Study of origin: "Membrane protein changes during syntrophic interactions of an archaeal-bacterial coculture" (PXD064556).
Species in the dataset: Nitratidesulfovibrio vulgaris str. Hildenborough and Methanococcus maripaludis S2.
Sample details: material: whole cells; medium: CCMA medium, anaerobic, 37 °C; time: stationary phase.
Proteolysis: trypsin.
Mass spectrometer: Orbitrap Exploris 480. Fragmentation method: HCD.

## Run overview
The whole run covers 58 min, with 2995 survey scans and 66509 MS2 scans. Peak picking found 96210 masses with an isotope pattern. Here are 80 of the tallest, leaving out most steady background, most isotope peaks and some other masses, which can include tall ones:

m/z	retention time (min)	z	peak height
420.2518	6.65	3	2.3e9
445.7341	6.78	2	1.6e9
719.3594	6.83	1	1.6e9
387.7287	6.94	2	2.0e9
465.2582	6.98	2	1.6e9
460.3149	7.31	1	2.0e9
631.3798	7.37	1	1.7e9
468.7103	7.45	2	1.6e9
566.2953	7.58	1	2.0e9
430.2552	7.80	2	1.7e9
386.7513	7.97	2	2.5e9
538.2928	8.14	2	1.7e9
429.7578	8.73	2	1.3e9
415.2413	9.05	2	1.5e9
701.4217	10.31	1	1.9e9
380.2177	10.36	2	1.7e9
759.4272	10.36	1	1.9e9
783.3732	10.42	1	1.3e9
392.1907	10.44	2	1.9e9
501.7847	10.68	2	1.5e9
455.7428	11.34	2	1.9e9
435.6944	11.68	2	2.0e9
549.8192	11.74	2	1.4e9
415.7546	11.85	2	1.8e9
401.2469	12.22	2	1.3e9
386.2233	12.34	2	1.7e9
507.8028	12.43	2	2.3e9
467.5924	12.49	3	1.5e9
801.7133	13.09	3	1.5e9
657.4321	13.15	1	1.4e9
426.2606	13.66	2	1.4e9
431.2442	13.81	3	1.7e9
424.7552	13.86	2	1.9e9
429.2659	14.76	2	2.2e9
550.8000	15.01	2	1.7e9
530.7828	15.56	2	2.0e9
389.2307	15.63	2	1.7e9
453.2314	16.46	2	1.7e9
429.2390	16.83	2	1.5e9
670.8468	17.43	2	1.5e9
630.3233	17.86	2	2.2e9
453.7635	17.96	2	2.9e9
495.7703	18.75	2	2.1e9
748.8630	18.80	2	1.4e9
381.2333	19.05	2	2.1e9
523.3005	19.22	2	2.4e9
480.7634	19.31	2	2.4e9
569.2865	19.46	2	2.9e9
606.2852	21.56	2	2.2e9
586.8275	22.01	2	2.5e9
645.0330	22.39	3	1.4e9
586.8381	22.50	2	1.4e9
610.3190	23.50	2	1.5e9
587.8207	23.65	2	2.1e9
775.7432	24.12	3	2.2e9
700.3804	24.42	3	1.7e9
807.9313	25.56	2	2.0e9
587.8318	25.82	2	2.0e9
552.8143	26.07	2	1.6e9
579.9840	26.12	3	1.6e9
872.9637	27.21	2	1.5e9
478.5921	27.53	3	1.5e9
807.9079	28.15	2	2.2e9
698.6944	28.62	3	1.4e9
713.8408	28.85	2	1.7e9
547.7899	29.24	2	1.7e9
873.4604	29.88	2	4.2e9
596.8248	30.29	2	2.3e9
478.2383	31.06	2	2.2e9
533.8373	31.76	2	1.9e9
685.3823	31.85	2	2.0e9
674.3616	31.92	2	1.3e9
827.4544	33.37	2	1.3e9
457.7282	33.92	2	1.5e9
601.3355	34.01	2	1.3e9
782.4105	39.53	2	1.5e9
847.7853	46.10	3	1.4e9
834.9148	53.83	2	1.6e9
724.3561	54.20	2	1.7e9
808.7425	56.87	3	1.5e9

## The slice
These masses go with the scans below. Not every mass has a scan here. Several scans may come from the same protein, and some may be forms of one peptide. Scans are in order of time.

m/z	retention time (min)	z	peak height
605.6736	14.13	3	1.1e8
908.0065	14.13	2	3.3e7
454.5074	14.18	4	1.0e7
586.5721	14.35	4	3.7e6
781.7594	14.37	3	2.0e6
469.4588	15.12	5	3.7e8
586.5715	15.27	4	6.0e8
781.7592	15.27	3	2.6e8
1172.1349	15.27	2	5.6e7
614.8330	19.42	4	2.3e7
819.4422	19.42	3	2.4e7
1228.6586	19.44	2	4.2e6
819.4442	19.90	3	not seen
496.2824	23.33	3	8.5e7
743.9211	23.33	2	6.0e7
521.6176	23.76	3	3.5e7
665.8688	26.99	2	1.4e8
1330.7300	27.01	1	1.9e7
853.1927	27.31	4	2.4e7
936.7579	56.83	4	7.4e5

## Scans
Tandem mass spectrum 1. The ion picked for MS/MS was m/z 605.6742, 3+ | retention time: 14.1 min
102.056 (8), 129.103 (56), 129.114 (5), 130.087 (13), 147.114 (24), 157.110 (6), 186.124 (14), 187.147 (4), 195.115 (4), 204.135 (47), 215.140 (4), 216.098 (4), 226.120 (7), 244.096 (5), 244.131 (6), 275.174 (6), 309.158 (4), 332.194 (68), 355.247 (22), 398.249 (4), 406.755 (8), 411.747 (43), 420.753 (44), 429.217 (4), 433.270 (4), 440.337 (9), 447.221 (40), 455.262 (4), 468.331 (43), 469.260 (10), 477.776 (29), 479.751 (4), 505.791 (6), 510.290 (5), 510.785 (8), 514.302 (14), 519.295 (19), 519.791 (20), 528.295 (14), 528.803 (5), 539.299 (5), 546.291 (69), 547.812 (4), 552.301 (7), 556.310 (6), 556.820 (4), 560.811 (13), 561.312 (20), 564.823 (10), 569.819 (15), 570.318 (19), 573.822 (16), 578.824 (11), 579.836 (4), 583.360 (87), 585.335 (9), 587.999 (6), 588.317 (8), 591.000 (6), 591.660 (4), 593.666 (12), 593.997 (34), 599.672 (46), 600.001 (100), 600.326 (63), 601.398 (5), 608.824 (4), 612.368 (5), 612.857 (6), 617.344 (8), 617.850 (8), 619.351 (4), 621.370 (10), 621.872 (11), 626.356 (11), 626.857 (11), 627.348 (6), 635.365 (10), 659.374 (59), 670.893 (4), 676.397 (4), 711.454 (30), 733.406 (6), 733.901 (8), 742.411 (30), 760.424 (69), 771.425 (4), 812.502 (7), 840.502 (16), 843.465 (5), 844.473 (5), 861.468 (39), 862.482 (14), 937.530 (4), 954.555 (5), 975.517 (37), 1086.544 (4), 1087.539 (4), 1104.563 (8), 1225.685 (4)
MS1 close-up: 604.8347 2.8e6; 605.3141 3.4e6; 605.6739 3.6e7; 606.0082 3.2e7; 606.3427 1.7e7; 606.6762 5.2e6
Candidates:
* RVVIDKENTTIVDGAGK: 0.99
From: Chaperonin GroEL (groEL, Q72AL6, Nitratidesulfovibrio vulgaris)
Explained peaks:
102.056 immonium E
129.103 y1-H2O
129.114 a1
130.087 y1-NH3
147.114 y1
186.124 y2-H2O
187.147 int. TI-CO
204.135 y2
215.140 int. TI
216.098 int. NT
244.096 int. EN
244.131 int. DK
275.174 y3
332.194 y4
355.247 b3
411.747 b7-H2O++
420.753 b7++
429.217 y5-H2O
440.337 a4
447.221 y5
468.331 b4
469.260 b8-NH3++
477.776 b8++
479.751 y10-NH3++
519.295 b9-H2O++
519.791 b9-NH3++
528.295 b9++
546.291 y6
569.819 b10-H2O++
570.318 b10-H2O++ M+1
578.824 b10++
583.360 b5
599.672 precursor-H2O+++
600.001 precursor-NH3+++
626.356 b11-H2O++
626.857 b11-NH3++
635.365 b11++
659.374 y7
711.454 b6
733.406 b13-H2O++
733.901 b13-NH3++
742.411 b13++
760.424 y8
771.425 y15-H2O++
812.502 a7
840.502 b7
843.465 y9-H2O
844.473 y9-H2O M+1
861.468 y9
975.517 y10
1086.544 y11-H2O
1087.539 y11-NH3
1104.563 y11

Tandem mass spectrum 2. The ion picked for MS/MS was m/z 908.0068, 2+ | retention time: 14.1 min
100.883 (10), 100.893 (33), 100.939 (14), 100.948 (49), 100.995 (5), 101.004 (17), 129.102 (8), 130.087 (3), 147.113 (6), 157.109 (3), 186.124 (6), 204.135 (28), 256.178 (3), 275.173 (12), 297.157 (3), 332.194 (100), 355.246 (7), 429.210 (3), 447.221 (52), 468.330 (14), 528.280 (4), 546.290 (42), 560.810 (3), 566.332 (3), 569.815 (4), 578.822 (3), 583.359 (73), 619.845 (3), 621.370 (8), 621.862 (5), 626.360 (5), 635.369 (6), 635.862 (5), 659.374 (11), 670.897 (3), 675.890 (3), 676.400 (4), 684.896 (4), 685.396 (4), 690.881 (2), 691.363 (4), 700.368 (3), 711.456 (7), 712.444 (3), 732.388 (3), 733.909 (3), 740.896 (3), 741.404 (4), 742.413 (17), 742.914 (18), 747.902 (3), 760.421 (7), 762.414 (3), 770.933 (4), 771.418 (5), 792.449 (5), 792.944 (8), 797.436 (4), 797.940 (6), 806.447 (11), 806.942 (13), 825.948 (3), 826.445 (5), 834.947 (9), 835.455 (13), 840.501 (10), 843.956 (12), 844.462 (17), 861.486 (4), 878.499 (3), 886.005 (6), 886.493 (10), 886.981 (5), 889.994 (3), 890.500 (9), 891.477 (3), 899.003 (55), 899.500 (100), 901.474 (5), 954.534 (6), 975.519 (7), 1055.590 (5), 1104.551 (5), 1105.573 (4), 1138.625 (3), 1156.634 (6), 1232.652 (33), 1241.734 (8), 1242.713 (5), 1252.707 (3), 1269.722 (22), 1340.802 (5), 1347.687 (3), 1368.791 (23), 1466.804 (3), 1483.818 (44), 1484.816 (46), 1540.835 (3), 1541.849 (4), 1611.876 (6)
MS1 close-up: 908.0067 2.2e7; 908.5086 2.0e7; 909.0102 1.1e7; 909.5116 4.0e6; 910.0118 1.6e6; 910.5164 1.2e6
Same neutral mass as scan 1, at another charge and at about the same time. Shared peaks include scan 1's y3, y4, y5, y6, y7, y8, y10 and y11.
Candidates:
* RVVIDKENTTIVDGAGK: 0.99
From: Chaperonin GroEL (groEL, Q72AL6, Nitratidesulfovibrio vulgaris)
Explained peaks:
129.102 y1-H2O
130.087 y1-NH3
147.113 y1
186.124 y2-H2O
204.135 y2
256.178 b2
275.173 y3
332.194 y4
355.246 b3
429.210 y5-H2O
447.221 y5
468.330 b4
528.280 y6-H2O
546.290 y6
566.332 b5-NH3
569.815 b10-H2O++
578.822 b10++
583.359 b5
626.360 b11-H2O++
635.369 b11++
659.374 y7
675.890 b12-H2O++
684.896 b12++
685.396 b12++ M+1
711.456 b6
742.413 b13++
742.914 b13++ M+1
760.421 y8
762.414 b14-NH3++
771.418 y15-H2O++
797.436 b15-H2O++
797.940 b15-H2O++ M+1
806.447 b15++
806.942 b15++ M+1
825.948 b16-H2O++
826.445 b16-NH3++
834.947 b16++
835.455 b16++ M+1
840.501 b7
899.003 precursor-H2O++
899.500 precursor-NH3++
954.534 b8
975.519 y10
1055.590 b9
1104.551 y11
1138.625 b10-H2O
1156.634 b10
1232.652 y12
1241.734 a11
1269.722 b11
1340.802 a12
1347.687 y13
1368.791 b12
1466.804 b13-NH3
1483.818 b13
1484.816 b13 M+1
1540.835 b14
1541.849 b14 M+1
1611.876 b15

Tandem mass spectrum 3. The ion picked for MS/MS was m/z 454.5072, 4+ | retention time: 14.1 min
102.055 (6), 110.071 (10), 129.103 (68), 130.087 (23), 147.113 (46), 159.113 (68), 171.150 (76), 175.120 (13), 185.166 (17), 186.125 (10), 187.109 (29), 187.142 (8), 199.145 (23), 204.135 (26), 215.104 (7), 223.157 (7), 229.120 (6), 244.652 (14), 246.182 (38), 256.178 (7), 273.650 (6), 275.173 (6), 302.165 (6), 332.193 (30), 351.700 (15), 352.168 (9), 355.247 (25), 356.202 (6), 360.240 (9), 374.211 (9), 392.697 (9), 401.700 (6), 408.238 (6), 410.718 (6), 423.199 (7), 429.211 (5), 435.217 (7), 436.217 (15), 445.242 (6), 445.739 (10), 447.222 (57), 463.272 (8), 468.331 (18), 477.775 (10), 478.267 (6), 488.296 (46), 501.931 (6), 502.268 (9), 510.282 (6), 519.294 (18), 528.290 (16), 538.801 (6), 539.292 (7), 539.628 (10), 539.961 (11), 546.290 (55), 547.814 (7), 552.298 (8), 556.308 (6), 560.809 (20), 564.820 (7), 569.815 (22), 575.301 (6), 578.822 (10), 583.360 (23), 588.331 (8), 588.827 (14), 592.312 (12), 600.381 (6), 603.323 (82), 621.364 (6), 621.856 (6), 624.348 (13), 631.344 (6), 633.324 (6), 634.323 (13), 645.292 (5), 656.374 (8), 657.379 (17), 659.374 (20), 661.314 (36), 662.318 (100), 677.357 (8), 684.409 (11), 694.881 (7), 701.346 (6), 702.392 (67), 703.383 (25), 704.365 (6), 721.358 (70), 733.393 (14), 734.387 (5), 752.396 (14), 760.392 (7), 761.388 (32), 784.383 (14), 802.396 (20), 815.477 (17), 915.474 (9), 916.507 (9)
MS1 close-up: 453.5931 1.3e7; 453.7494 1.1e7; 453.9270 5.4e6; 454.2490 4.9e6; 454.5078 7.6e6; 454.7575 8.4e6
The same neutral mass as scan 2, at another charge and at about the same time. Recurring here: that scan's b10++, y1, y2, y3, y4, y5, y6 and y7.
Candidates:
* RVVIDKENTTIVDGAGK: 0.99
From: Chaperonin GroEL (groEL, Q72AL6, Nitratidesulfovibrio vulgaris)
Explained peaks:
102.055 immonium E
129.103 y1-H2O
130.087 y1-NH3
147.113 y1
186.125 y2-H2O
187.109 y2-NH3
204.135 y2
256.178 b2
273.650 y6++
275.173 y3
332.193 y4
355.247 b3
429.211 y5-H2O
447.222 y5
468.331 b4
477.775 b8++
519.294 b9-H2O++
546.290 y6
569.815 b10-H2O++
578.822 b10++
583.360 b5
659.374 y7

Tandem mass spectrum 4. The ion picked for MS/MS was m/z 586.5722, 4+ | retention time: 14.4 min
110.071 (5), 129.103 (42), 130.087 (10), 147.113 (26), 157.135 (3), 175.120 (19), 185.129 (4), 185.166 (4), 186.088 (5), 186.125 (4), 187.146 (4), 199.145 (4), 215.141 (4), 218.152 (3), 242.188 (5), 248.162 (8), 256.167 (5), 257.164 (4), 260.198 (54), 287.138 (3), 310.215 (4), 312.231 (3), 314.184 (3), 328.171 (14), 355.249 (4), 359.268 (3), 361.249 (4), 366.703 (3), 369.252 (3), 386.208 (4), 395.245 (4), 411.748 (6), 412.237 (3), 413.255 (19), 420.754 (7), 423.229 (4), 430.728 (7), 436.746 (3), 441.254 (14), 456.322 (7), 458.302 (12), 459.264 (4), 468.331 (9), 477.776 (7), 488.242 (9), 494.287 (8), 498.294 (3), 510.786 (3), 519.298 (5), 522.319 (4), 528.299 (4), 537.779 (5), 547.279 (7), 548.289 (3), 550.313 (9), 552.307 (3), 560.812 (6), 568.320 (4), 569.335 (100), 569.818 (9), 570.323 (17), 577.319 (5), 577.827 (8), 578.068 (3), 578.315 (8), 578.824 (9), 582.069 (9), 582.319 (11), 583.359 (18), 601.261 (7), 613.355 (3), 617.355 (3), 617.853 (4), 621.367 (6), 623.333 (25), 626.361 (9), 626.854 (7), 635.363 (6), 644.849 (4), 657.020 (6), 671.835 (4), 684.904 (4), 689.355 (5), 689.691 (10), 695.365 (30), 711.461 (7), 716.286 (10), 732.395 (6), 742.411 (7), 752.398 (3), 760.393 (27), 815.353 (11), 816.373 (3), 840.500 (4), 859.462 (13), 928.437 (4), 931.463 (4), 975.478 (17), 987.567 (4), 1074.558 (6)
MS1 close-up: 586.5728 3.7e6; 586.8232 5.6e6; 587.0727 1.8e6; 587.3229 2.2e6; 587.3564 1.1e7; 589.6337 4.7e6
Against scan 1, this peptide measures about 528.26 Da heavier. The peaks in common include that scan's b7, b7++, b8++, b9++, b10++, b11++, b13++ and y1. Shifted by that mass: scan 1's y2 to 732.395 (y7 here), y5 to 975.478 (y10 here), y6 to 1074.558 (y11 here).
Candidates:
* RVVIDKENTTIVDGAGKGDDIK: 0.99
From: Chaperonin GroEL (groEL, Q72AL6, Nitratidesulfovibrio vulgaris)
Explained peaks:
129.103 y1-H2O
130.087 y1-NH3
147.113 y1
186.088 int. GAG
242.188 y2-H2O
257.164 int. AGK
260.198 y2
312.231 int. VVI
314.184 int. GAGK
355.249 b3
366.703 y7++
411.748 b7-H2O++
412.237 b7-NH3++
420.754 b7++
430.728 y9++
468.331 b4
477.776 b8++
488.242 y10++
519.298 b9-H2O++
528.299 b9++
537.779 y11++
547.279 y5
569.818 b10-H2O++
578.824 b10++
582.069 precursor-H2O++++
582.319 precursor-NH3++++
583.359 b5
626.361 b11-H2O++
626.854 b11-NH3++
635.363 b11++
644.849 y13++
657.020 b19+++
684.904 b12++
695.365 y14++
711.461 b6
732.395 y7
742.411 b13++
752.398 y15++
840.500 b7
975.478 y10
1074.558 y11

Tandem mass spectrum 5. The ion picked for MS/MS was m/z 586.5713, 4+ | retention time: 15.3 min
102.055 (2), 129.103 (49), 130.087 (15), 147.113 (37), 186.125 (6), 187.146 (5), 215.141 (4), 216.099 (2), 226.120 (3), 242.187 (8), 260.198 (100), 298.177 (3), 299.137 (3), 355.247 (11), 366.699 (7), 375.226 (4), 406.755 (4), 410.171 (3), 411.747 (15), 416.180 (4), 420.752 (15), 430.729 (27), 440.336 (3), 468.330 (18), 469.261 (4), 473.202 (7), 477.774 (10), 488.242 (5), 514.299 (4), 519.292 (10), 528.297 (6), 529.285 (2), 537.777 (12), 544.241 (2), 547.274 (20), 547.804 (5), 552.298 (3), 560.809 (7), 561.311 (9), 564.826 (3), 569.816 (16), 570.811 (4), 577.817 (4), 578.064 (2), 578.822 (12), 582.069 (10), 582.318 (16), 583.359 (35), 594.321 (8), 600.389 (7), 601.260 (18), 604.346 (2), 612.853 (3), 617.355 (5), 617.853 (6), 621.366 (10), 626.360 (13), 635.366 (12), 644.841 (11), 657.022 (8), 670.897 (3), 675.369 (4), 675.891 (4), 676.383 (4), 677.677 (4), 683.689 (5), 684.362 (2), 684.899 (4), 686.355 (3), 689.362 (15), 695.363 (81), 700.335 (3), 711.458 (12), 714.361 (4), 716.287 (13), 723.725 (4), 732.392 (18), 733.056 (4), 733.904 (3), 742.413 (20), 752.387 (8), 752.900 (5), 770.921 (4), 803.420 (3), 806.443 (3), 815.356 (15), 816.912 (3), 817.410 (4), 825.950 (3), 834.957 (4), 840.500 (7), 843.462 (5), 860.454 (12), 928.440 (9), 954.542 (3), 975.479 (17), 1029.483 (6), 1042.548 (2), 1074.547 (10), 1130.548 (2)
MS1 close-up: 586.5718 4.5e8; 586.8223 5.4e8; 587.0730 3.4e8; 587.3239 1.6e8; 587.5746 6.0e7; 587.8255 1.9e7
The same precursor as scan 4. The peaks in common include that scan's y9++, y10, y10++, y11, y11++, y13++, y14++ and y15++.
Candidates:
* RVVIDKENTTIVDGAGKGDDIK: 0.99
From: Chaperonin GroEL (groEL, Q72AL6, Nitratidesulfovibrio vulgaris)
Explained peaks:
102.055 immonium E
129.103 y1-H2O
130.087 y1-NH3
147.113 y1
186.125 int. GK
187.146 int. TI-CO
215.141 int. TI
216.099 int. NT
242.187 y2-H2O
260.198 y2
355.247 b3
366.699 y7++
375.226 y3
411.747 b7-H2O++
416.180 int. KGDD
420.752 b7++
430.729 y9++
440.336 a4
468.330 b4
469.261 b8-NH3++
477.774 b8++
488.242 y10++
519.292 b9-H2O++
528.297 b9++
537.777 y11++
547.274 y5
569.816 b10-H2O++
578.822 b10++
582.069 precursor-H2O++++
582.318 precursor-NH3++++
583.359 b5
594.321 y12++
626.360 b11-H2O++
635.366 b11++
644.841 y13++
657.022 b19+++
675.369 y6
675.891 b12-H2O++
676.383 b12-NH3++
684.899 b12++
686.355 y14-H2O++
695.363 y14++
711.458 b6
732.392 y7
733.056 b21+++
733.904 b13-NH3++
742.413 b13++
752.387 y15++
770.921 b14++
803.420 y8
806.443 b15++
816.912 y16++
817.410 y16++ M+1
825.950 b16-H2O++
834.957 b16++
840.500 b7
860.454 y9
954.542 b8
975.479 y10
1042.548 b20++
1074.547 y11

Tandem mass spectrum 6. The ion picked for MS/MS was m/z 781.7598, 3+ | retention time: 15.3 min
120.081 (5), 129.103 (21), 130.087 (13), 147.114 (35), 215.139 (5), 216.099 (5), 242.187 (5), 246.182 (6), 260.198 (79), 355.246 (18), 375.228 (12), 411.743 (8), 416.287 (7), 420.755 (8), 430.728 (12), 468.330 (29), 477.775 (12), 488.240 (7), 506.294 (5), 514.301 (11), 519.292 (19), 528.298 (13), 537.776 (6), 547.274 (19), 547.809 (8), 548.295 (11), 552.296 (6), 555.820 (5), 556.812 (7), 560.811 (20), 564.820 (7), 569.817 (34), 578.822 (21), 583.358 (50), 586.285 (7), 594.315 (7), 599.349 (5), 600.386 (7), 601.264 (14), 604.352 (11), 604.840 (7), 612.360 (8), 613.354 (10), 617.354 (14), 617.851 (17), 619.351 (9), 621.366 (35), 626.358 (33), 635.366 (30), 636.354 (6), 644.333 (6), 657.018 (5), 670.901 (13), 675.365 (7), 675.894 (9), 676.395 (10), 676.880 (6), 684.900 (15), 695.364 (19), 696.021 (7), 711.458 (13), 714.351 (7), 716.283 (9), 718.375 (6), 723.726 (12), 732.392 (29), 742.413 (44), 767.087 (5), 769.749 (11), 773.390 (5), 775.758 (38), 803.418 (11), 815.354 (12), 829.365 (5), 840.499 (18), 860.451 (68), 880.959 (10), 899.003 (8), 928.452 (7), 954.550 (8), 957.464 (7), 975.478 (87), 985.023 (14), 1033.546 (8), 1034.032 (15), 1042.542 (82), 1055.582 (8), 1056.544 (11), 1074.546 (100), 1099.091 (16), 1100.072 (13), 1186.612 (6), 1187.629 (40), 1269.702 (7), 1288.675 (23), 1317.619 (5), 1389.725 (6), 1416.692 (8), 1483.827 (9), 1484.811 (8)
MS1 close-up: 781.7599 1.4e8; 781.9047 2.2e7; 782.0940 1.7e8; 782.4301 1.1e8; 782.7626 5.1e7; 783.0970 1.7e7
Same neutral mass as scan 5, at another charge and at about the same time. Recurring here: that scan's y9, y9++, y10, y10++, y11, y11++, y12++ and y14++.
Candidates:
* RVVIDKENTTIVDGAGKGDDIK: 0.99
From: Chaperonin GroEL (groEL, Q72AL6, Nitratidesulfovibrio vulgaris)
Explained peaks:
129.103 y1-H2O
130.087 y1-NH3
147.114 y1
215.139 int. TI
216.099 int. NT
242.187 y2-H2O
260.198 y2
355.246 b3
375.228 y3
411.743 b7-H2O++
420.755 b7++
430.728 y9++
468.330 b4
477.775 b8++
488.240 y10++
519.292 b9-H2O++
528.298 b9++
537.776 y11++
547.274 y5
569.817 b10-H2O++
578.822 b10++
583.358 b5
594.315 y12++
626.358 b11-H2O++
635.366 b11++
675.365 y6
675.894 b12-H2O++
676.395 b12-NH3++
684.900 b12++
695.364 y14++
711.458 b6
732.392 y7
742.413 b13++
775.758 precursor-H2O+++
803.418 y8
840.499 b7
860.451 y9
880.959 y17++
899.003 b17++
954.550 b8
957.464 y10-H2O
975.478 y10
985.023 b19++
1033.546 b20-H2O++
1034.032 b20-NH3++
1042.542 b20++
1055.582 b9
1056.544 y11-H2O
1074.546 y11
1099.091 b21++
1187.629 y12
1288.675 y13
1389.725 y14
1483.827 b13

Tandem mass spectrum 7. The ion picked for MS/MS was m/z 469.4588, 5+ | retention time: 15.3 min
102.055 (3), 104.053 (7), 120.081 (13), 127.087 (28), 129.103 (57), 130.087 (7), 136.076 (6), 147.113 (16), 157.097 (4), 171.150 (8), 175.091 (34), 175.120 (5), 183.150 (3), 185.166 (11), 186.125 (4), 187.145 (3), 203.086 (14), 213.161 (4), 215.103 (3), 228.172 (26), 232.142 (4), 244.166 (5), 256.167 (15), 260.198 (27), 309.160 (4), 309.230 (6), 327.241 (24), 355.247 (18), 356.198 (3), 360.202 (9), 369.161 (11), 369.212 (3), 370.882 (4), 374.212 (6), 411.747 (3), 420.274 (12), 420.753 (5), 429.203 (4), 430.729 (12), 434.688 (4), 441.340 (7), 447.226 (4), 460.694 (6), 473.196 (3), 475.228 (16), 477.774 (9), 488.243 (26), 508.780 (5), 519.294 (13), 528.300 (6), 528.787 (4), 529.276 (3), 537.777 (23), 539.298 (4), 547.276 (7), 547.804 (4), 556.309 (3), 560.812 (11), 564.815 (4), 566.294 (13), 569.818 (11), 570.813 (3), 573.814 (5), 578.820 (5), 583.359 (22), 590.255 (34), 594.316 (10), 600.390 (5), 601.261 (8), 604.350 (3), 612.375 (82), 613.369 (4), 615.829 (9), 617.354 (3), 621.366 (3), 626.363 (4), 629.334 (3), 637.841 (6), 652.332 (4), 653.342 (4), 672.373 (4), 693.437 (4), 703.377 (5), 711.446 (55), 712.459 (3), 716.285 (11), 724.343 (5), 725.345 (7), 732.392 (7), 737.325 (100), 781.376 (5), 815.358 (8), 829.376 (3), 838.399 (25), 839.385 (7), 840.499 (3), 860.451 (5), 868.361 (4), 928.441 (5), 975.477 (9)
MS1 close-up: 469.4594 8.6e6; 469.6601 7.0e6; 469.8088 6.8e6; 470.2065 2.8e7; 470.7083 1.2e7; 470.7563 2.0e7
The same neutral mass as scan 6, in a different charge state and at about the same time. Shared peaks include that scan's y5, y7, y9, y9++, y10, y10++, y11++ and y12++.
Candidates:
* RVVIDKENTTIVDGAGKGDDIK: 0.99
From: Chaperonin GroEL (groEL, Q72AL6, Nitratidesulfovibrio vulgaris)
Explained peaks:
102.055 immonium E
129.103 y1-H2O
130.087 y1-NH3
147.113 y1
260.198 y2
355.247 b3
411.747 b7-H2O++
420.753 b7++
430.729 y9++
477.774 b8++
488.243 y10++
519.294 b9-H2O++
528.300 b9++
537.777 y11++
547.276 y5
569.818 b10-H2O++
578.820 b10++
583.359 b5
594.316 y12++
626.363 b11-H2O++
693.437 b6-H2O
732.392 y7
840.499 b7
860.451 y9
975.477 y10
Likely also present: AMFDDQGR/2 at m/z 470.21, with y1 175.120, b2 203.086, y2 232.142, y3 360.202, y4 475.228, y5 590.255, y6 737.325, y7 868.361

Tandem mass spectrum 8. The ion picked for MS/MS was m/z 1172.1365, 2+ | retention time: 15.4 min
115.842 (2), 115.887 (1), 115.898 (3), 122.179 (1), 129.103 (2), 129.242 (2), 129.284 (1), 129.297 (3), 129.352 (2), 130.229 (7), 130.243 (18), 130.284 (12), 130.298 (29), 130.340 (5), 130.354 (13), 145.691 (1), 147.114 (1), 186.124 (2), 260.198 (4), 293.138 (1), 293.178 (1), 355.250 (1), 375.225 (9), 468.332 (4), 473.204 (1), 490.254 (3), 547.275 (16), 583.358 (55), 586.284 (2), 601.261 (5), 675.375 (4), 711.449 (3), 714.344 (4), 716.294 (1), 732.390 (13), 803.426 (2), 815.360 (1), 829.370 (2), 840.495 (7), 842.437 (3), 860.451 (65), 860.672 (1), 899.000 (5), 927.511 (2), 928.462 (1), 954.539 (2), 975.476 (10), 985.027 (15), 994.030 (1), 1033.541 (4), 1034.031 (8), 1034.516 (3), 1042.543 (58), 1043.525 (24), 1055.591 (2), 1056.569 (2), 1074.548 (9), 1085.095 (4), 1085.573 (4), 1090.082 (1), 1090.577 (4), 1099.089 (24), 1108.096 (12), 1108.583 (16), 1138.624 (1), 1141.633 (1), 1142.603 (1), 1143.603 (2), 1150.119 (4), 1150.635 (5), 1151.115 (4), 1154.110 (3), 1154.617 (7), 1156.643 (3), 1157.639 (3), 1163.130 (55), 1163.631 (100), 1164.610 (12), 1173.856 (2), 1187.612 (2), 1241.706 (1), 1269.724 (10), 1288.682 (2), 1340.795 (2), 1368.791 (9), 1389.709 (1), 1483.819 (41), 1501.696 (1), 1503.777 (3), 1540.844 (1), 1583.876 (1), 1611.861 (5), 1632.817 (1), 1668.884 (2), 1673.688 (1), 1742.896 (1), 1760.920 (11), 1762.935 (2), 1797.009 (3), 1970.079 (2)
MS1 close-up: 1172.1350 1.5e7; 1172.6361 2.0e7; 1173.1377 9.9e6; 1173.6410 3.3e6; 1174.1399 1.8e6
Same neutral mass as scan 7, at another charge and at about the same time. Recurring here: that scan's b5, b7, y1, y2, y5, y7, y9 and y10.
Candidates:
* RVVIDKENTTIVDGAGKGDDIK: 0.99
From: Chaperonin GroEL (groEL, Q72AL6, Nitratidesulfovibrio vulgaris)
Explained peaks:
129.103 y1-H2O
147.114 y1
186.124 int. GK
260.198 y2
355.250 b3
375.225 y3
468.332 b4
490.254 y4
547.275 y5
583.358 b5
675.375 y6
711.449 b6
732.390 y7
803.426 y8
840.495 b7
842.437 y9-H2O
860.451 y9
899.000 b17++
927.511 b18++
954.539 b8
975.476 y10
985.027 b19++
1033.541 b20-H2O++
1034.031 b20-NH3++
1042.543 b20++
1055.591 b9
1074.548 y11
1085.095 y21-H2O++
1085.573 y21-NH3++
1090.082 b21-H2O++
1090.577 b21-NH3++
1099.089 b21++
1138.624 b10-H2O
1156.643 b10
1157.639 b10 M+1
1163.130 precursor-H2O++
1163.631 precursor-NH3++
1269.724 b11
1288.682 y13
1340.795 a12
1368.791 b12
1389.709 y14
1483.819 b13
1503.777 y15
1540.844 b14
1583.876 a15
1611.861 b15
1632.817 y16
1668.884 b16
1742.896 y17-H2O
1760.920 y17
1797.009 b17

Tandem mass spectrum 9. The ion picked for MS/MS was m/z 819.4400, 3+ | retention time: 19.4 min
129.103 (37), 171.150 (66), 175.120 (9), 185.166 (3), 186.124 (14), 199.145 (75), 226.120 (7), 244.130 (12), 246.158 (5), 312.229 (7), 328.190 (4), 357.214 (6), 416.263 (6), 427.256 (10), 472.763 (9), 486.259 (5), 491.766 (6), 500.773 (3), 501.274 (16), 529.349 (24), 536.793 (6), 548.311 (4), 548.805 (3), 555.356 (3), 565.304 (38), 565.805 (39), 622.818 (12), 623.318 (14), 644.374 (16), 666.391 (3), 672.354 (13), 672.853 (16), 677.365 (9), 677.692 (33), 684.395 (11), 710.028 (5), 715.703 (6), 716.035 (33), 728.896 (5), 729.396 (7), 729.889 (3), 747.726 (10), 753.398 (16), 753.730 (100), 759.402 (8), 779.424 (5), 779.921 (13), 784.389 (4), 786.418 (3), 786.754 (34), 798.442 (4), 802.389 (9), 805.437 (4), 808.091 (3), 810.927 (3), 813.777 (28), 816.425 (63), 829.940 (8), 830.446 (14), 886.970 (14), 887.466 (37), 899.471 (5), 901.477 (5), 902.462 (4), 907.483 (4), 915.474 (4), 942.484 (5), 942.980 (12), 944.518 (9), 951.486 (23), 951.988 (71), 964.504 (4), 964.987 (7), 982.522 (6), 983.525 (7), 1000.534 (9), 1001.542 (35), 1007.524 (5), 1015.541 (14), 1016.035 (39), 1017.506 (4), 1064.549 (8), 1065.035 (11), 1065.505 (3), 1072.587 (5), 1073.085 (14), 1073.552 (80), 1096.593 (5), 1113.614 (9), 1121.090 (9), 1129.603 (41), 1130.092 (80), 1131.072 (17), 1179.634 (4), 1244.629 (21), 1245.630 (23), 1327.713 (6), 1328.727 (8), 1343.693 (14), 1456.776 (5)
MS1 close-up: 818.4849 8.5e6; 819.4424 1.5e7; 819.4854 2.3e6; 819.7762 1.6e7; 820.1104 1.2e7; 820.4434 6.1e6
Candidates:
* VVIDKENTTIVDGAGKGDDIK[+42.0106]AR: 0.99
From: Chaperonin GroEL (groEL, Q72AL6, Nitratidesulfovibrio vulgaris)
Explained peaks:
171.150 a2
175.120 y1
186.124 int. GK
199.145 b2
244.130 int. DK
246.158 y2
312.229 b3
328.190 int. VID
357.214 int. IDK
416.263 y3
427.256 b4
472.763 y8++
486.259 int. IDKE
491.766 b9-H2O++
500.773 b9++
501.274 y9++
529.349 y4
536.793 y10++
548.311 b10-H2O++
548.805 b10-NH3++
555.356 b5
565.304 y11++
565.805 y11++ M+1
622.818 y12++
623.318 y12++ M+1
644.374 y5
666.391 b6-H2O
672.354 y13++
672.853 y13++ M+1
684.395 b6
715.703 y20+++
728.896 y14++
729.396 y14++ M+1
753.398 y21+++
759.402 y6
779.424 y15++
786.418 y22+++
798.442 b7
816.425 y7
829.940 y16++
830.446 y16++ M+1
886.970 y17++
942.484 y18-H2O++
942.980 y18-NH3++
944.518 y8
951.486 y18++
982.522 b9-H2O
983.525 y9-H2O
1000.534 b9
1001.542 y9
1015.541 y19++
1072.587 y10
1096.593 b10-NH3
1113.614 b10
1129.603 y11
1244.629 y12
1245.630 y12 M+1
1327.713 b12
1328.727 b12 M+1
1343.693 y13
1456.776 y14

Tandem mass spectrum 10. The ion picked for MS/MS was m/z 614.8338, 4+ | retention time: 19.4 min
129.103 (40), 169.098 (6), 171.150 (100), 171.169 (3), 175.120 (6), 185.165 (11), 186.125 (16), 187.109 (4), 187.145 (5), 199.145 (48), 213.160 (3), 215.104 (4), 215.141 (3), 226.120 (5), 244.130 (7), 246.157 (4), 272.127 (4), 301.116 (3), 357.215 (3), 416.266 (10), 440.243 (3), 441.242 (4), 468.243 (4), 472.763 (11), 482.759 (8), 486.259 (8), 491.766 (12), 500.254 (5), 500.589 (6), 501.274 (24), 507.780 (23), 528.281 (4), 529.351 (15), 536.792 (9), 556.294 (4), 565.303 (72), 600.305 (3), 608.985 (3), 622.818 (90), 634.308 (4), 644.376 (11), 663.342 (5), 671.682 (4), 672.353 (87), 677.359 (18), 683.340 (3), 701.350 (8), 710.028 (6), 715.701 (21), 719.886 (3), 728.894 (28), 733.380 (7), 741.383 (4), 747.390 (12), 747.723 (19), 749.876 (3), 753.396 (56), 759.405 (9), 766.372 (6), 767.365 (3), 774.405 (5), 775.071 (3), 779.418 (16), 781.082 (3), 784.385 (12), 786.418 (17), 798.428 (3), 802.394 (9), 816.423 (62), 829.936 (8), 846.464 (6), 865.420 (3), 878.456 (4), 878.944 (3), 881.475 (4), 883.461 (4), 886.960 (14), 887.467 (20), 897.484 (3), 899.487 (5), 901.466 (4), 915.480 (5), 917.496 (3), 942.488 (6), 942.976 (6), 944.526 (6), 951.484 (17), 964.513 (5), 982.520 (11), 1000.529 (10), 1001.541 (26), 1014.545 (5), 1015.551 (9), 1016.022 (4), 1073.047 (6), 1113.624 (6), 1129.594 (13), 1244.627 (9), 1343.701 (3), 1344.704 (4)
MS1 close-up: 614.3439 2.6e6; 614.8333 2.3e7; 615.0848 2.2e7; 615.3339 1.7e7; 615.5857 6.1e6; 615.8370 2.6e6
Same neutral mass as scan 9, in a different charge state and at about the same time. Recurring here: that scan's y14++, y15++, y16++, y17++, y18++, y20+++, y21+++ and y22+++.
Candidates:
* VVIDKENTTIVDGAGKGDDIK[+42.0106]AR: 0.99
From: Chaperonin GroEL (groEL, Q72AL6, Nitratidesulfovibrio vulgaris)
Explained peaks:
171.150 a2
175.120 y1
185.165 int. VI-CO
186.125 int. GK
187.145 int. TI-CO
199.145 b2
213.160 int. VI
215.141 int. TI
244.130 int. DK
246.157 y2
272.127 int. VDG
301.116 int. DGAG
357.215 int. IDK
416.266 y3
441.242 b8-H2O++
472.763 y8++
486.259 int. IDKE
491.766 b9-H2O++
501.274 y9++
528.281 y10-NH3++
529.351 y4
536.792 y10++
556.294 y11-H2O++
565.303 y11++
622.818 y12++
644.376 y5
663.342 y13-H2O++
672.353 y13++
677.359 y19+++
715.701 y20+++
719.886 b14-NH3++
728.894 y14++
753.396 y21+++
759.405 y6
779.418 y15++
786.418 y22+++
816.423 y7
829.936 y16++
878.456 y17-NH3++
881.475 b8-H2O
886.960 y17++
887.467 y17++ M+1
899.487 b8
942.488 y18-H2O++
942.976 y18-NH3++
944.526 y8
951.484 y18++
982.520 b9-H2O
1000.529 b9
1001.541 y9
1073.047 y20++
1113.624 b10
1129.594 y11
1244.627 y12
1343.701 y13
1344.704 y13 M+1
Likely also present: VDPAIVEEAGTK/2 at m/z 614.83, with b2 215.104, y6 634.308, y7 733.380, y8 846.464, y9 917.496, y10 1014.545

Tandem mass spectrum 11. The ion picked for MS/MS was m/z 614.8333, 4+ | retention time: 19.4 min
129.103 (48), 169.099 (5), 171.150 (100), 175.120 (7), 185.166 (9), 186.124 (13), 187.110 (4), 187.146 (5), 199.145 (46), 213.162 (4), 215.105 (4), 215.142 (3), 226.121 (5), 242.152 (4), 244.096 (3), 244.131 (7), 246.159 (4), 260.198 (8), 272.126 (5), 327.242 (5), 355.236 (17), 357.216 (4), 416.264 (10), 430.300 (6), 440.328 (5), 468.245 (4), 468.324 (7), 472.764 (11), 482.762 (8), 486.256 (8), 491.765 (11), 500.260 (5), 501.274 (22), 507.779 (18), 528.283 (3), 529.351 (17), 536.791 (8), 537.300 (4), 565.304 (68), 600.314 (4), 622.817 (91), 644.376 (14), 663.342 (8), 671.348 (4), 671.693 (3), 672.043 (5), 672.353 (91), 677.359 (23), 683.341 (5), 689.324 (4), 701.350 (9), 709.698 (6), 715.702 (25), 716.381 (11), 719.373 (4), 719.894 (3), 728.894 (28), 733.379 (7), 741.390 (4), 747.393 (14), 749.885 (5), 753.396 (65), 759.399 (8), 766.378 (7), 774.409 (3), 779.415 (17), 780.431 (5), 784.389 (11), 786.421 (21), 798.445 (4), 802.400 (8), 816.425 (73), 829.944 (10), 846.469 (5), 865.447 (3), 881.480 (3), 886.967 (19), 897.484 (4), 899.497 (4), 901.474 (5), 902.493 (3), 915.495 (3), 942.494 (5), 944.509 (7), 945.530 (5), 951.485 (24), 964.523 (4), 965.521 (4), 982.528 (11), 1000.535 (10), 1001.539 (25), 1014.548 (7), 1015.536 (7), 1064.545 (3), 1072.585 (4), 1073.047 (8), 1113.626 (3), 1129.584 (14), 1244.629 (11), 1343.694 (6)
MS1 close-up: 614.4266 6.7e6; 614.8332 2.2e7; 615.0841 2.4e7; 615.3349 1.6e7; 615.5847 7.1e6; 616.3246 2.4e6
The same precursor as scan 10 and at about the same time. Recurring here: that scan's y16++, y17++, y18++, y19+++, y20++, y20+++, y21+++ and y22+++.
Candidates:
* VVIDKENTTIVDGAGKGDDIK[+42.0106]AR: 0.99
From: Chaperonin GroEL (groEL, Q72AL6, Nitratidesulfovibrio vulgaris)
Explained peaks:
171.150 a2
175.120 y1
185.166 int. VI-CO
186.124 int. GK
187.110 int. VD-CO
187.146 int. TI-CO
199.145 b2
213.162 int. VI
215.105 int. VD
215.142 int. TI
242.152 int. K[+42.0106]A
244.096 int. EN
244.131 int. DK
246.159 y2
272.126 int. VDG
355.236 int. IK[+42.0106]A
357.216 int. IDK
416.264 y3
472.764 y8++
486.256 int. IDKE
491.765 b9-H2O++
501.274 y9++
528.283 y10-NH3++
529.351 y4
536.791 y10++
565.304 y11++
622.817 y12++
644.376 y5
663.342 y13-H2O++
672.353 y13++
677.359 y19+++
715.702 y20+++
719.894 y14-H2O++
728.894 y14++
741.390 y6-H2O
753.396 y21+++
759.399 y6
779.415 y15++
780.431 b7-H2O
786.421 y22+++
798.445 b7
816.425 y7
829.944 y16++
881.480 b8-H2O
886.967 y17++
899.497 b8
951.485 y18++
982.528 b9-H2O
1000.535 b9
1001.539 y9
1015.536 y19++
1064.545 y20-NH3++
1072.585 y10
1073.047 y20++
1113.626 b10
1244.629 y12
1343.694 y13

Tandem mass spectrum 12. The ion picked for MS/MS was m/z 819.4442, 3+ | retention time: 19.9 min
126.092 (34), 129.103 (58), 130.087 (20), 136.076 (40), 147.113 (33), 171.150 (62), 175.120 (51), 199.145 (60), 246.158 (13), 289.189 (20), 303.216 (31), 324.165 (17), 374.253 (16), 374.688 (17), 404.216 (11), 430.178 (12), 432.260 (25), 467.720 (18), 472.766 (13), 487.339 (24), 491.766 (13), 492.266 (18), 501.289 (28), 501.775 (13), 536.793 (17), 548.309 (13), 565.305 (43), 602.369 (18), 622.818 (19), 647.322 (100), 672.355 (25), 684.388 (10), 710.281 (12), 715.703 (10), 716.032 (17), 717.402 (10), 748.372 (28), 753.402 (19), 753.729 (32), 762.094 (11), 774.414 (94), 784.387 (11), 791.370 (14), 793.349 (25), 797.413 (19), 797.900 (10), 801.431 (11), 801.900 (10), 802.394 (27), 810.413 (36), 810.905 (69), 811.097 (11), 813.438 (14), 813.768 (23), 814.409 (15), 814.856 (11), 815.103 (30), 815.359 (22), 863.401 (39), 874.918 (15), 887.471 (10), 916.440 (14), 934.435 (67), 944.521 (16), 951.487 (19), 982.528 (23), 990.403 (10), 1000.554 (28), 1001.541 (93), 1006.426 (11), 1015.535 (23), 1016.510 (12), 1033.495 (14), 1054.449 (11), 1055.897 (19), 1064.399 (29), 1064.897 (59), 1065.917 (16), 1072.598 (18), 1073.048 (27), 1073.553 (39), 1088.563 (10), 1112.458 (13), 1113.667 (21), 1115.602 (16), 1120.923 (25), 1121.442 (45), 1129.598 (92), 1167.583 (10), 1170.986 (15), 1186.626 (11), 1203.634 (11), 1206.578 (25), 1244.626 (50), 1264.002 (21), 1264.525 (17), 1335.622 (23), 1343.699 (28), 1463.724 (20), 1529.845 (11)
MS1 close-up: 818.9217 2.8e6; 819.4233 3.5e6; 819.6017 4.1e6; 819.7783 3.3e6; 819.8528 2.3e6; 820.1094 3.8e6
The same neutral mass as scan 10, in a different charge state and at about the same time. A modification may sit on another residue here, which would move the fragments between the two sites. Shared peaks include that scan's y11++, y12, y12++, y13, y13++, y18++, y20++ and y20+++.
Candidates:
* VVIDKENTTIVDGAGK[+42.0106]GDDIKAR: 0.99
From: Chaperonin GroEL (groEL, Q72AL6, Nitratidesulfovibrio vulgaris)
Explained peaks:
126.092 immonium K(ac)-NH3
171.150 a2
175.120 y1
199.145 b2
246.158 y2
374.253 y3
472.766 y8++
487.339 y4
491.766 b9-H2O++
492.266 y9-H2O++
536.793 y10++
548.309 b10-H2O++
565.305 y11++
602.369 y5
622.818 y12++
672.355 y13++
715.703 y20+++
716.032 y20+++ M+1
774.414 y7
813.438 precursor-H2O+++
813.768 precursor-NH3+++
944.521 y8
951.487 y18++
982.528 b9-H2O
1001.541 y9
1015.535 y19++
1073.048 y20++
1073.553 y20++ M+1
1129.598 y11
1244.626 y12
1343.699 y13

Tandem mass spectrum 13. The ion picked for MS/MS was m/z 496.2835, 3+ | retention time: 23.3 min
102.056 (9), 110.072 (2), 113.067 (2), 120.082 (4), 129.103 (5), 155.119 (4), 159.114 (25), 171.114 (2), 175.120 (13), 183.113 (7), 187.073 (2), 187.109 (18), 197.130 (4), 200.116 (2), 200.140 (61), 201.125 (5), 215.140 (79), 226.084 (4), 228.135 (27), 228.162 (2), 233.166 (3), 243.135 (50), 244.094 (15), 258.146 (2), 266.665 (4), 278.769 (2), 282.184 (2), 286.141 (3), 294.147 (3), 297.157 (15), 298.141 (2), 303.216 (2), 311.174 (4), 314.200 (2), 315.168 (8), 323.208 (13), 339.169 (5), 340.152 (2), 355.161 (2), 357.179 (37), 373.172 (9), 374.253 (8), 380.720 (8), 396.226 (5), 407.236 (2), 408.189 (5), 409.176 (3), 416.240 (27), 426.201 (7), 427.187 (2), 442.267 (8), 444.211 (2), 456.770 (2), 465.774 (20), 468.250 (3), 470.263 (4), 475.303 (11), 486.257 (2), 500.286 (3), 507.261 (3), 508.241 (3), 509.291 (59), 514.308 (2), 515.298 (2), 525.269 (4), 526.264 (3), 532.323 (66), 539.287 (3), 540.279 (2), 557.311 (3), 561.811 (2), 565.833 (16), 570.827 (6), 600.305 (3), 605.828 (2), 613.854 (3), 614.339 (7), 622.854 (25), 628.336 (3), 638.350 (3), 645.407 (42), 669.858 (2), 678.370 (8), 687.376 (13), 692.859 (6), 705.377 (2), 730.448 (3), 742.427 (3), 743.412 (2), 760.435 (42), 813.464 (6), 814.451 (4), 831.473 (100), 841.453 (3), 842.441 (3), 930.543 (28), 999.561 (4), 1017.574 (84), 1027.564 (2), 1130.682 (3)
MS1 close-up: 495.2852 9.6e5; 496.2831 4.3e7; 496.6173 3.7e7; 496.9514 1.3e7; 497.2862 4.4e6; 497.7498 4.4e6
Candidates:
* LENISVADLGTAKR: 0.99
From: Chaperonin GroEL (groEL, Q72AL6, Nitratidesulfovibrio vulgaris)
Explained peaks:
102.056 immonium E
159.114 int. SV-CO
171.114 int. VA
175.120 y1
183.113 int. IS-H2O
187.073 int. AD
187.109 int. SV
200.140 int. AK
201.125 int. IS
215.140 a2
226.084 int. EN-H2O
228.135 int. NI
243.135 b2
244.094 int. EN
258.146 int. SVA
266.665 y5++
286.141 int. VAD
297.157 int. NIS-H2O
303.216 y2
314.200 y6-H2O++
315.168 int. NIS
323.208 y6++
339.169 b3-H2O
340.152 b3-NH3
357.179 b3
373.172 int. SVAD
374.253 y3
380.720 y7++
407.236 y8-H2O++
416.240 y8++
442.267 a4
444.211 int. ENIS
456.770 y9-H2O++
465.774 y9++
470.263 b4
475.303 y4
500.286 y10-H2O++
509.291 y10++
514.308 y5-H2O
515.298 y5-NH3
532.323 y5
539.287 b5-H2O
565.833 y11++
613.854 y12-H2O++
614.339 y12-NH3++
622.854 y12++
638.350 b6-H2O
645.407 y6
678.370 y13-H2O++
687.376 y13++
742.427 y7-H2O
743.412 y7-NH3
760.435 y7
813.464 y8-H2O
814.451 y8-NH3
831.473 y8
930.543 y9
999.561 y10-H2O
1017.574 y10

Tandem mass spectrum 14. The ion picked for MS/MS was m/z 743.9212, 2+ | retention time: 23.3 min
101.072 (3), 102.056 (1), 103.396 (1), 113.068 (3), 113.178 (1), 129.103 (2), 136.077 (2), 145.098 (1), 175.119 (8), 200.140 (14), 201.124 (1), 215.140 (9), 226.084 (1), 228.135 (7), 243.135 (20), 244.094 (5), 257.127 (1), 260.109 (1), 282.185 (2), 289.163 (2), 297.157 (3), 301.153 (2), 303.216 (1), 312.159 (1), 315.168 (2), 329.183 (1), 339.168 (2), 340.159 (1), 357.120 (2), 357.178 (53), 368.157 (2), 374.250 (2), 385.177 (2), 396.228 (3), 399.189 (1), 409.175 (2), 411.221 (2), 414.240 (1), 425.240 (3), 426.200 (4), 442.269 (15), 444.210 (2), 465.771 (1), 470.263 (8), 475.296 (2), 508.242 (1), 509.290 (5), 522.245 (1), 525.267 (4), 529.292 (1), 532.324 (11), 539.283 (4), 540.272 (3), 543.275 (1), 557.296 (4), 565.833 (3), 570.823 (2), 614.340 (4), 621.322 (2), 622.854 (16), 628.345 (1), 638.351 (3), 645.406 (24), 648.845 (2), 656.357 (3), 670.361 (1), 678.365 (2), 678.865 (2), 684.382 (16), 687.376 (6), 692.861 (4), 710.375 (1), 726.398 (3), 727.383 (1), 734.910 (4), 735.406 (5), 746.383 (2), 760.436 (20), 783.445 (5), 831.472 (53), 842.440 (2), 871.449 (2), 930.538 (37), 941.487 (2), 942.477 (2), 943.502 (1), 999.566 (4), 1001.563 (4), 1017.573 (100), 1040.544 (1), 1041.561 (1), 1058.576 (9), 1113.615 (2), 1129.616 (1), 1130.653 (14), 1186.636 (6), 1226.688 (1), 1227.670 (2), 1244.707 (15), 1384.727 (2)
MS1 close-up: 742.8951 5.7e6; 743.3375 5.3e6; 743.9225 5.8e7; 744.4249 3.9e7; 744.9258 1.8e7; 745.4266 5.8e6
Same neutral mass as scan 13, at another charge and at about the same time. Shared peaks include scan 13's y8, y9, y9++, y10, y10++, y11++, y12++ and y13++.
Candidates:
* LENISVADLGTAKR: 0.99
From: Chaperonin GroEL (groEL, Q72AL6, Nitratidesulfovibrio vulgaris)
Explained peaks:
102.056 immonium E
175.119 y1
200.140 int. AK
201.124 int. IS
215.140 a2
226.084 int. EN-H2O
228.135 int. NI
243.135 b2
244.094 int. EN
297.157 int. NIS-H2O
303.216 y2
315.168 int. NIS
329.183 a3
339.168 b3-H2O
357.178 b3
374.250 y3
414.240 int. NISV
442.269 a4
444.210 int. ENIS
465.771 y9++
470.263 b4
475.296 y4
509.290 y10++
532.324 y5
539.283 b5-H2O
540.272 b5-NH3
557.296 b5
565.833 y11++
614.340 y12-NH3++
622.854 y12++
638.351 b6-H2O
645.406 y6
656.357 b6
678.365 y13-H2O++
678.865 y13-NH3++
687.376 y13++
710.375 b7-NH3
734.910 precursor-H2O++
735.406 precursor-NH3++
760.436 y7
831.472 y8
930.538 y9
999.566 y10-H2O
1017.573 y10
1130.653 y11
1226.688 y12-H2O
1227.670 y12-NH3
1244.707 y12
Likely also present: TAQGAGAFVPQAVGGR/2 at m/z 743.90, with y3 289.163, b3 301.153, y7 684.382, y8 783.445, y10 1001.563, y11 1058.576, y12 1129.616, y13 1186.636

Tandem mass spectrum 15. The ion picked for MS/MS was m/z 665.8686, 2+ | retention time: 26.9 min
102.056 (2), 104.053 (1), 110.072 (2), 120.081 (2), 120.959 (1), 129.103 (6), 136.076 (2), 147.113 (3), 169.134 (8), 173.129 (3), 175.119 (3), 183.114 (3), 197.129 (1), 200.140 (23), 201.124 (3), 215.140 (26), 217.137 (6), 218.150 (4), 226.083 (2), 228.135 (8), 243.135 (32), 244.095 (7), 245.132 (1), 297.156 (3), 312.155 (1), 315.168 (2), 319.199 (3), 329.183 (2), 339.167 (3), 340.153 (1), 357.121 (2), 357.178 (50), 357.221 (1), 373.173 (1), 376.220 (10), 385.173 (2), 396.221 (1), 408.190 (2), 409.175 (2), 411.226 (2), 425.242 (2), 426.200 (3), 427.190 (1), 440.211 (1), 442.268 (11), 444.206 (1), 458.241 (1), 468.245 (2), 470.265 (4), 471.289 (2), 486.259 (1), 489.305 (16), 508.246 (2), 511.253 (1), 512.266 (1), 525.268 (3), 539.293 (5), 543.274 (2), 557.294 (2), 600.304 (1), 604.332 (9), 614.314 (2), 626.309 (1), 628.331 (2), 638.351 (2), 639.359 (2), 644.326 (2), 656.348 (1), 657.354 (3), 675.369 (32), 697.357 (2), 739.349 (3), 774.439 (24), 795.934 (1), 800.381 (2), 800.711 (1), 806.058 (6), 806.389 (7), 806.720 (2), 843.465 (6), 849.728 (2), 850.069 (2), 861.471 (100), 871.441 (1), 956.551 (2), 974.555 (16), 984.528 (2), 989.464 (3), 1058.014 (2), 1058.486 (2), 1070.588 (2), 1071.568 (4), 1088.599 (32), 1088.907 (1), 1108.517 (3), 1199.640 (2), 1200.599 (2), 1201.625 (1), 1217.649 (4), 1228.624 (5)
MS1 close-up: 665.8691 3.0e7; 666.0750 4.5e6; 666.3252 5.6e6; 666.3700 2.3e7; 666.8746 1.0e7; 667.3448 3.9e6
Compared with scan 14, this peptide measures about 156.11 Da lighter. Shared peaks include scan 14's b2, b3, b4 and b5. Moved by the same mass: scan 14's y2 to 147.113 (y1 here), y3 to 218.150 (y2 here), y4 to 319.199 (y3 here), y5 to 376.220 (y4 here), y6 to 489.305 (y5 here).
Candidates:
* LENISVADLGTAK: 0.99
From: Chaperonin GroEL (groEL, Q72AL6, Nitratidesulfovibrio vulgaris)
Explained peaks:
102.056 immonium E
129.103 y1-H2O
147.113 y1
200.140 y2-H2O
201.124 y2-NH3
215.140 a2
218.150 y2
226.083 int. EN-H2O
228.135 int. NI
243.135 b2
244.095 int. EN
297.156 int. NIS-H2O
315.168 int. NIS
319.199 y3
329.183 a3
339.167 b3-H2O
340.153 b3-NH3
357.178 b3
373.173 int. SVAD
376.220 y4
442.268 a4
470.265 b4
489.305 y5
557.294 b5
604.332 y6
638.351 b6-H2O
657.354 precursor-NH3++
675.369 y7
774.439 y8
843.465 y9-H2O
861.471 y9
956.551 y10-H2O
974.555 y10
1070.588 y11-H2O
1071.568 y11-NH3
1088.599 y11
1199.640 y12-H2O
1217.649 y12

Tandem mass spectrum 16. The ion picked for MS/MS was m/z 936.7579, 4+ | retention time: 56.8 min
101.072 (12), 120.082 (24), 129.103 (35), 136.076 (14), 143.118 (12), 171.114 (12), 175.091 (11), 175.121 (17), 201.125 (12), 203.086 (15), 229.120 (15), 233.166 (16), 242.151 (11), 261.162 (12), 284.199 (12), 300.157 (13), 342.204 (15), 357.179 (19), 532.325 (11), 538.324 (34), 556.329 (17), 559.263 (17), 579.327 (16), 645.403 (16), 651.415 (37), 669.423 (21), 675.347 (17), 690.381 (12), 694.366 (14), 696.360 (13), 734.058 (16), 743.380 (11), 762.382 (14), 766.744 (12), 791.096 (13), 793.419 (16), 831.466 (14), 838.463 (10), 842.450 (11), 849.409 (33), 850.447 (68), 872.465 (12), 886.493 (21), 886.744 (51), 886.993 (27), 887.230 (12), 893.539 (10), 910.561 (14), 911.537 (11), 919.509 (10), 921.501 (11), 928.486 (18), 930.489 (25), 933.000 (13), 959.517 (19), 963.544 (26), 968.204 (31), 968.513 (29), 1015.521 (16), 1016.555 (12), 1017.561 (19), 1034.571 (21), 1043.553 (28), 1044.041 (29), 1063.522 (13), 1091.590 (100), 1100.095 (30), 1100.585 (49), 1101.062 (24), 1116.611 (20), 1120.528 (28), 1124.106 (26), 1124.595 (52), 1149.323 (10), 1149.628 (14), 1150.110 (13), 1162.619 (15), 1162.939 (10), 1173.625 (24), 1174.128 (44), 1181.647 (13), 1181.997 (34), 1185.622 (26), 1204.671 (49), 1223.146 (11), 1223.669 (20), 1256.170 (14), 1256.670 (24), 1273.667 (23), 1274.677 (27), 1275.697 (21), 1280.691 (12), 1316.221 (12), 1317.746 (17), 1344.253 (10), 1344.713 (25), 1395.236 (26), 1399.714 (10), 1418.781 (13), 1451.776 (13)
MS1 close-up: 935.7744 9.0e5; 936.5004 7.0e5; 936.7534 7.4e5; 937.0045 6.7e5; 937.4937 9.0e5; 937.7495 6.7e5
Against scan 13, the neutral mass is about 2257.17 Da heavier. Shared peaks include that scan's y1, y5, y6, y8 and y10. Shifted by that mass, divided by the ion's charge: that scan's y5++ to 1395.236 (y27++ here), y6++ to 1451.776 (y28++ here).
Candidates:
* AMLQDIAVLTGGQVVSEDMGIKLEN[+0.9840]ISVADLGTAKR: 0.70
From: Chaperonin GroEL (groEL, Q72AL6, Nitratidesulfovibrio vulgaris), if the peptide is right
Explained peaks:
101.072 immonium Q
175.091 a2
175.121 y1
203.086 b2
532.325 y5
559.263 b5
645.403 y6
743.380 b7
831.466 y8
842.450 b8
930.489 y27+++
968.204 y28+++
1016.555 y19++
1017.561 y10
1124.595 y21++
1174.128 y22++
1185.622 b23++
1223.669 y23++
1280.691 b13-H2O
1316.221 y25++
1344.713 y26++
1395.236 y27++
1451.776 y28++

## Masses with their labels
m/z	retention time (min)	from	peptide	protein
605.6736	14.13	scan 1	RVVIDKENTTIVDGAGK	groEL
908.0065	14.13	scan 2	RVVIDKENTTIVDGAGK	groEL
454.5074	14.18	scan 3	RVVIDKENTTIVDGAGK	groEL
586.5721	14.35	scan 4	RVVIDKENTTIVDGAGKGDDIK	groEL
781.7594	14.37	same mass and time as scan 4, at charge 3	RVVIDKENTTIVDGAGKGDDIK	groEL
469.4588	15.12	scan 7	RVVIDKENTTIVDGAGKGDDIK	groEL
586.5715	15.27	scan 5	RVVIDKENTTIVDGAGKGDDIK	groEL
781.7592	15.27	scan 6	RVVIDKENTTIVDGAGKGDDIK	groEL
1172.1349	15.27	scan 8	RVVIDKENTTIVDGAGKGDDIK	groEL
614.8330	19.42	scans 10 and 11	VVIDKENTTIVDGAGKGDDIK[+42.0106]AR	groEL
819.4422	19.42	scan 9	VVIDKENTTIVDGAGKGDDIK[+42.0106]AR	groEL
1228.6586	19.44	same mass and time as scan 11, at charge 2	VVIDKENTTIVDGAGKGDDIK[+42.0106]AR	groEL
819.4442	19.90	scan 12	VVIDKENTTIVDGAGK[+42.0106]GDDIKAR	groEL
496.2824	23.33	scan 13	LENISVADLGTAKR	groEL
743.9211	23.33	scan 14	LENISVADLGTAKR	groEL
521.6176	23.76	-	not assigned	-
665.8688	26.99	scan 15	LENISVADLGTAK	groEL
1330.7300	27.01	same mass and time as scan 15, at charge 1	LENISVADLGTAK	groEL
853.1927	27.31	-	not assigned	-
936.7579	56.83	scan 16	AMLQDIAVLTGGQVVSEDMGIKLEN[+0.9840]ISVADLGTAKR (uncertain)	groEL, if the peptide is right

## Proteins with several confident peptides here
- Scans 1, 2, 3, 4, 5, 6, 7, 8, 9, 10, 11, 12, 13, 14 and 15: 5 peptides of Chaperonin GroEL (groEL, Q72AL6, Nitratidesulfovibrio vulgaris). These scans cover residues 309-345 of its 547 residues. Scan 16 may belong here too.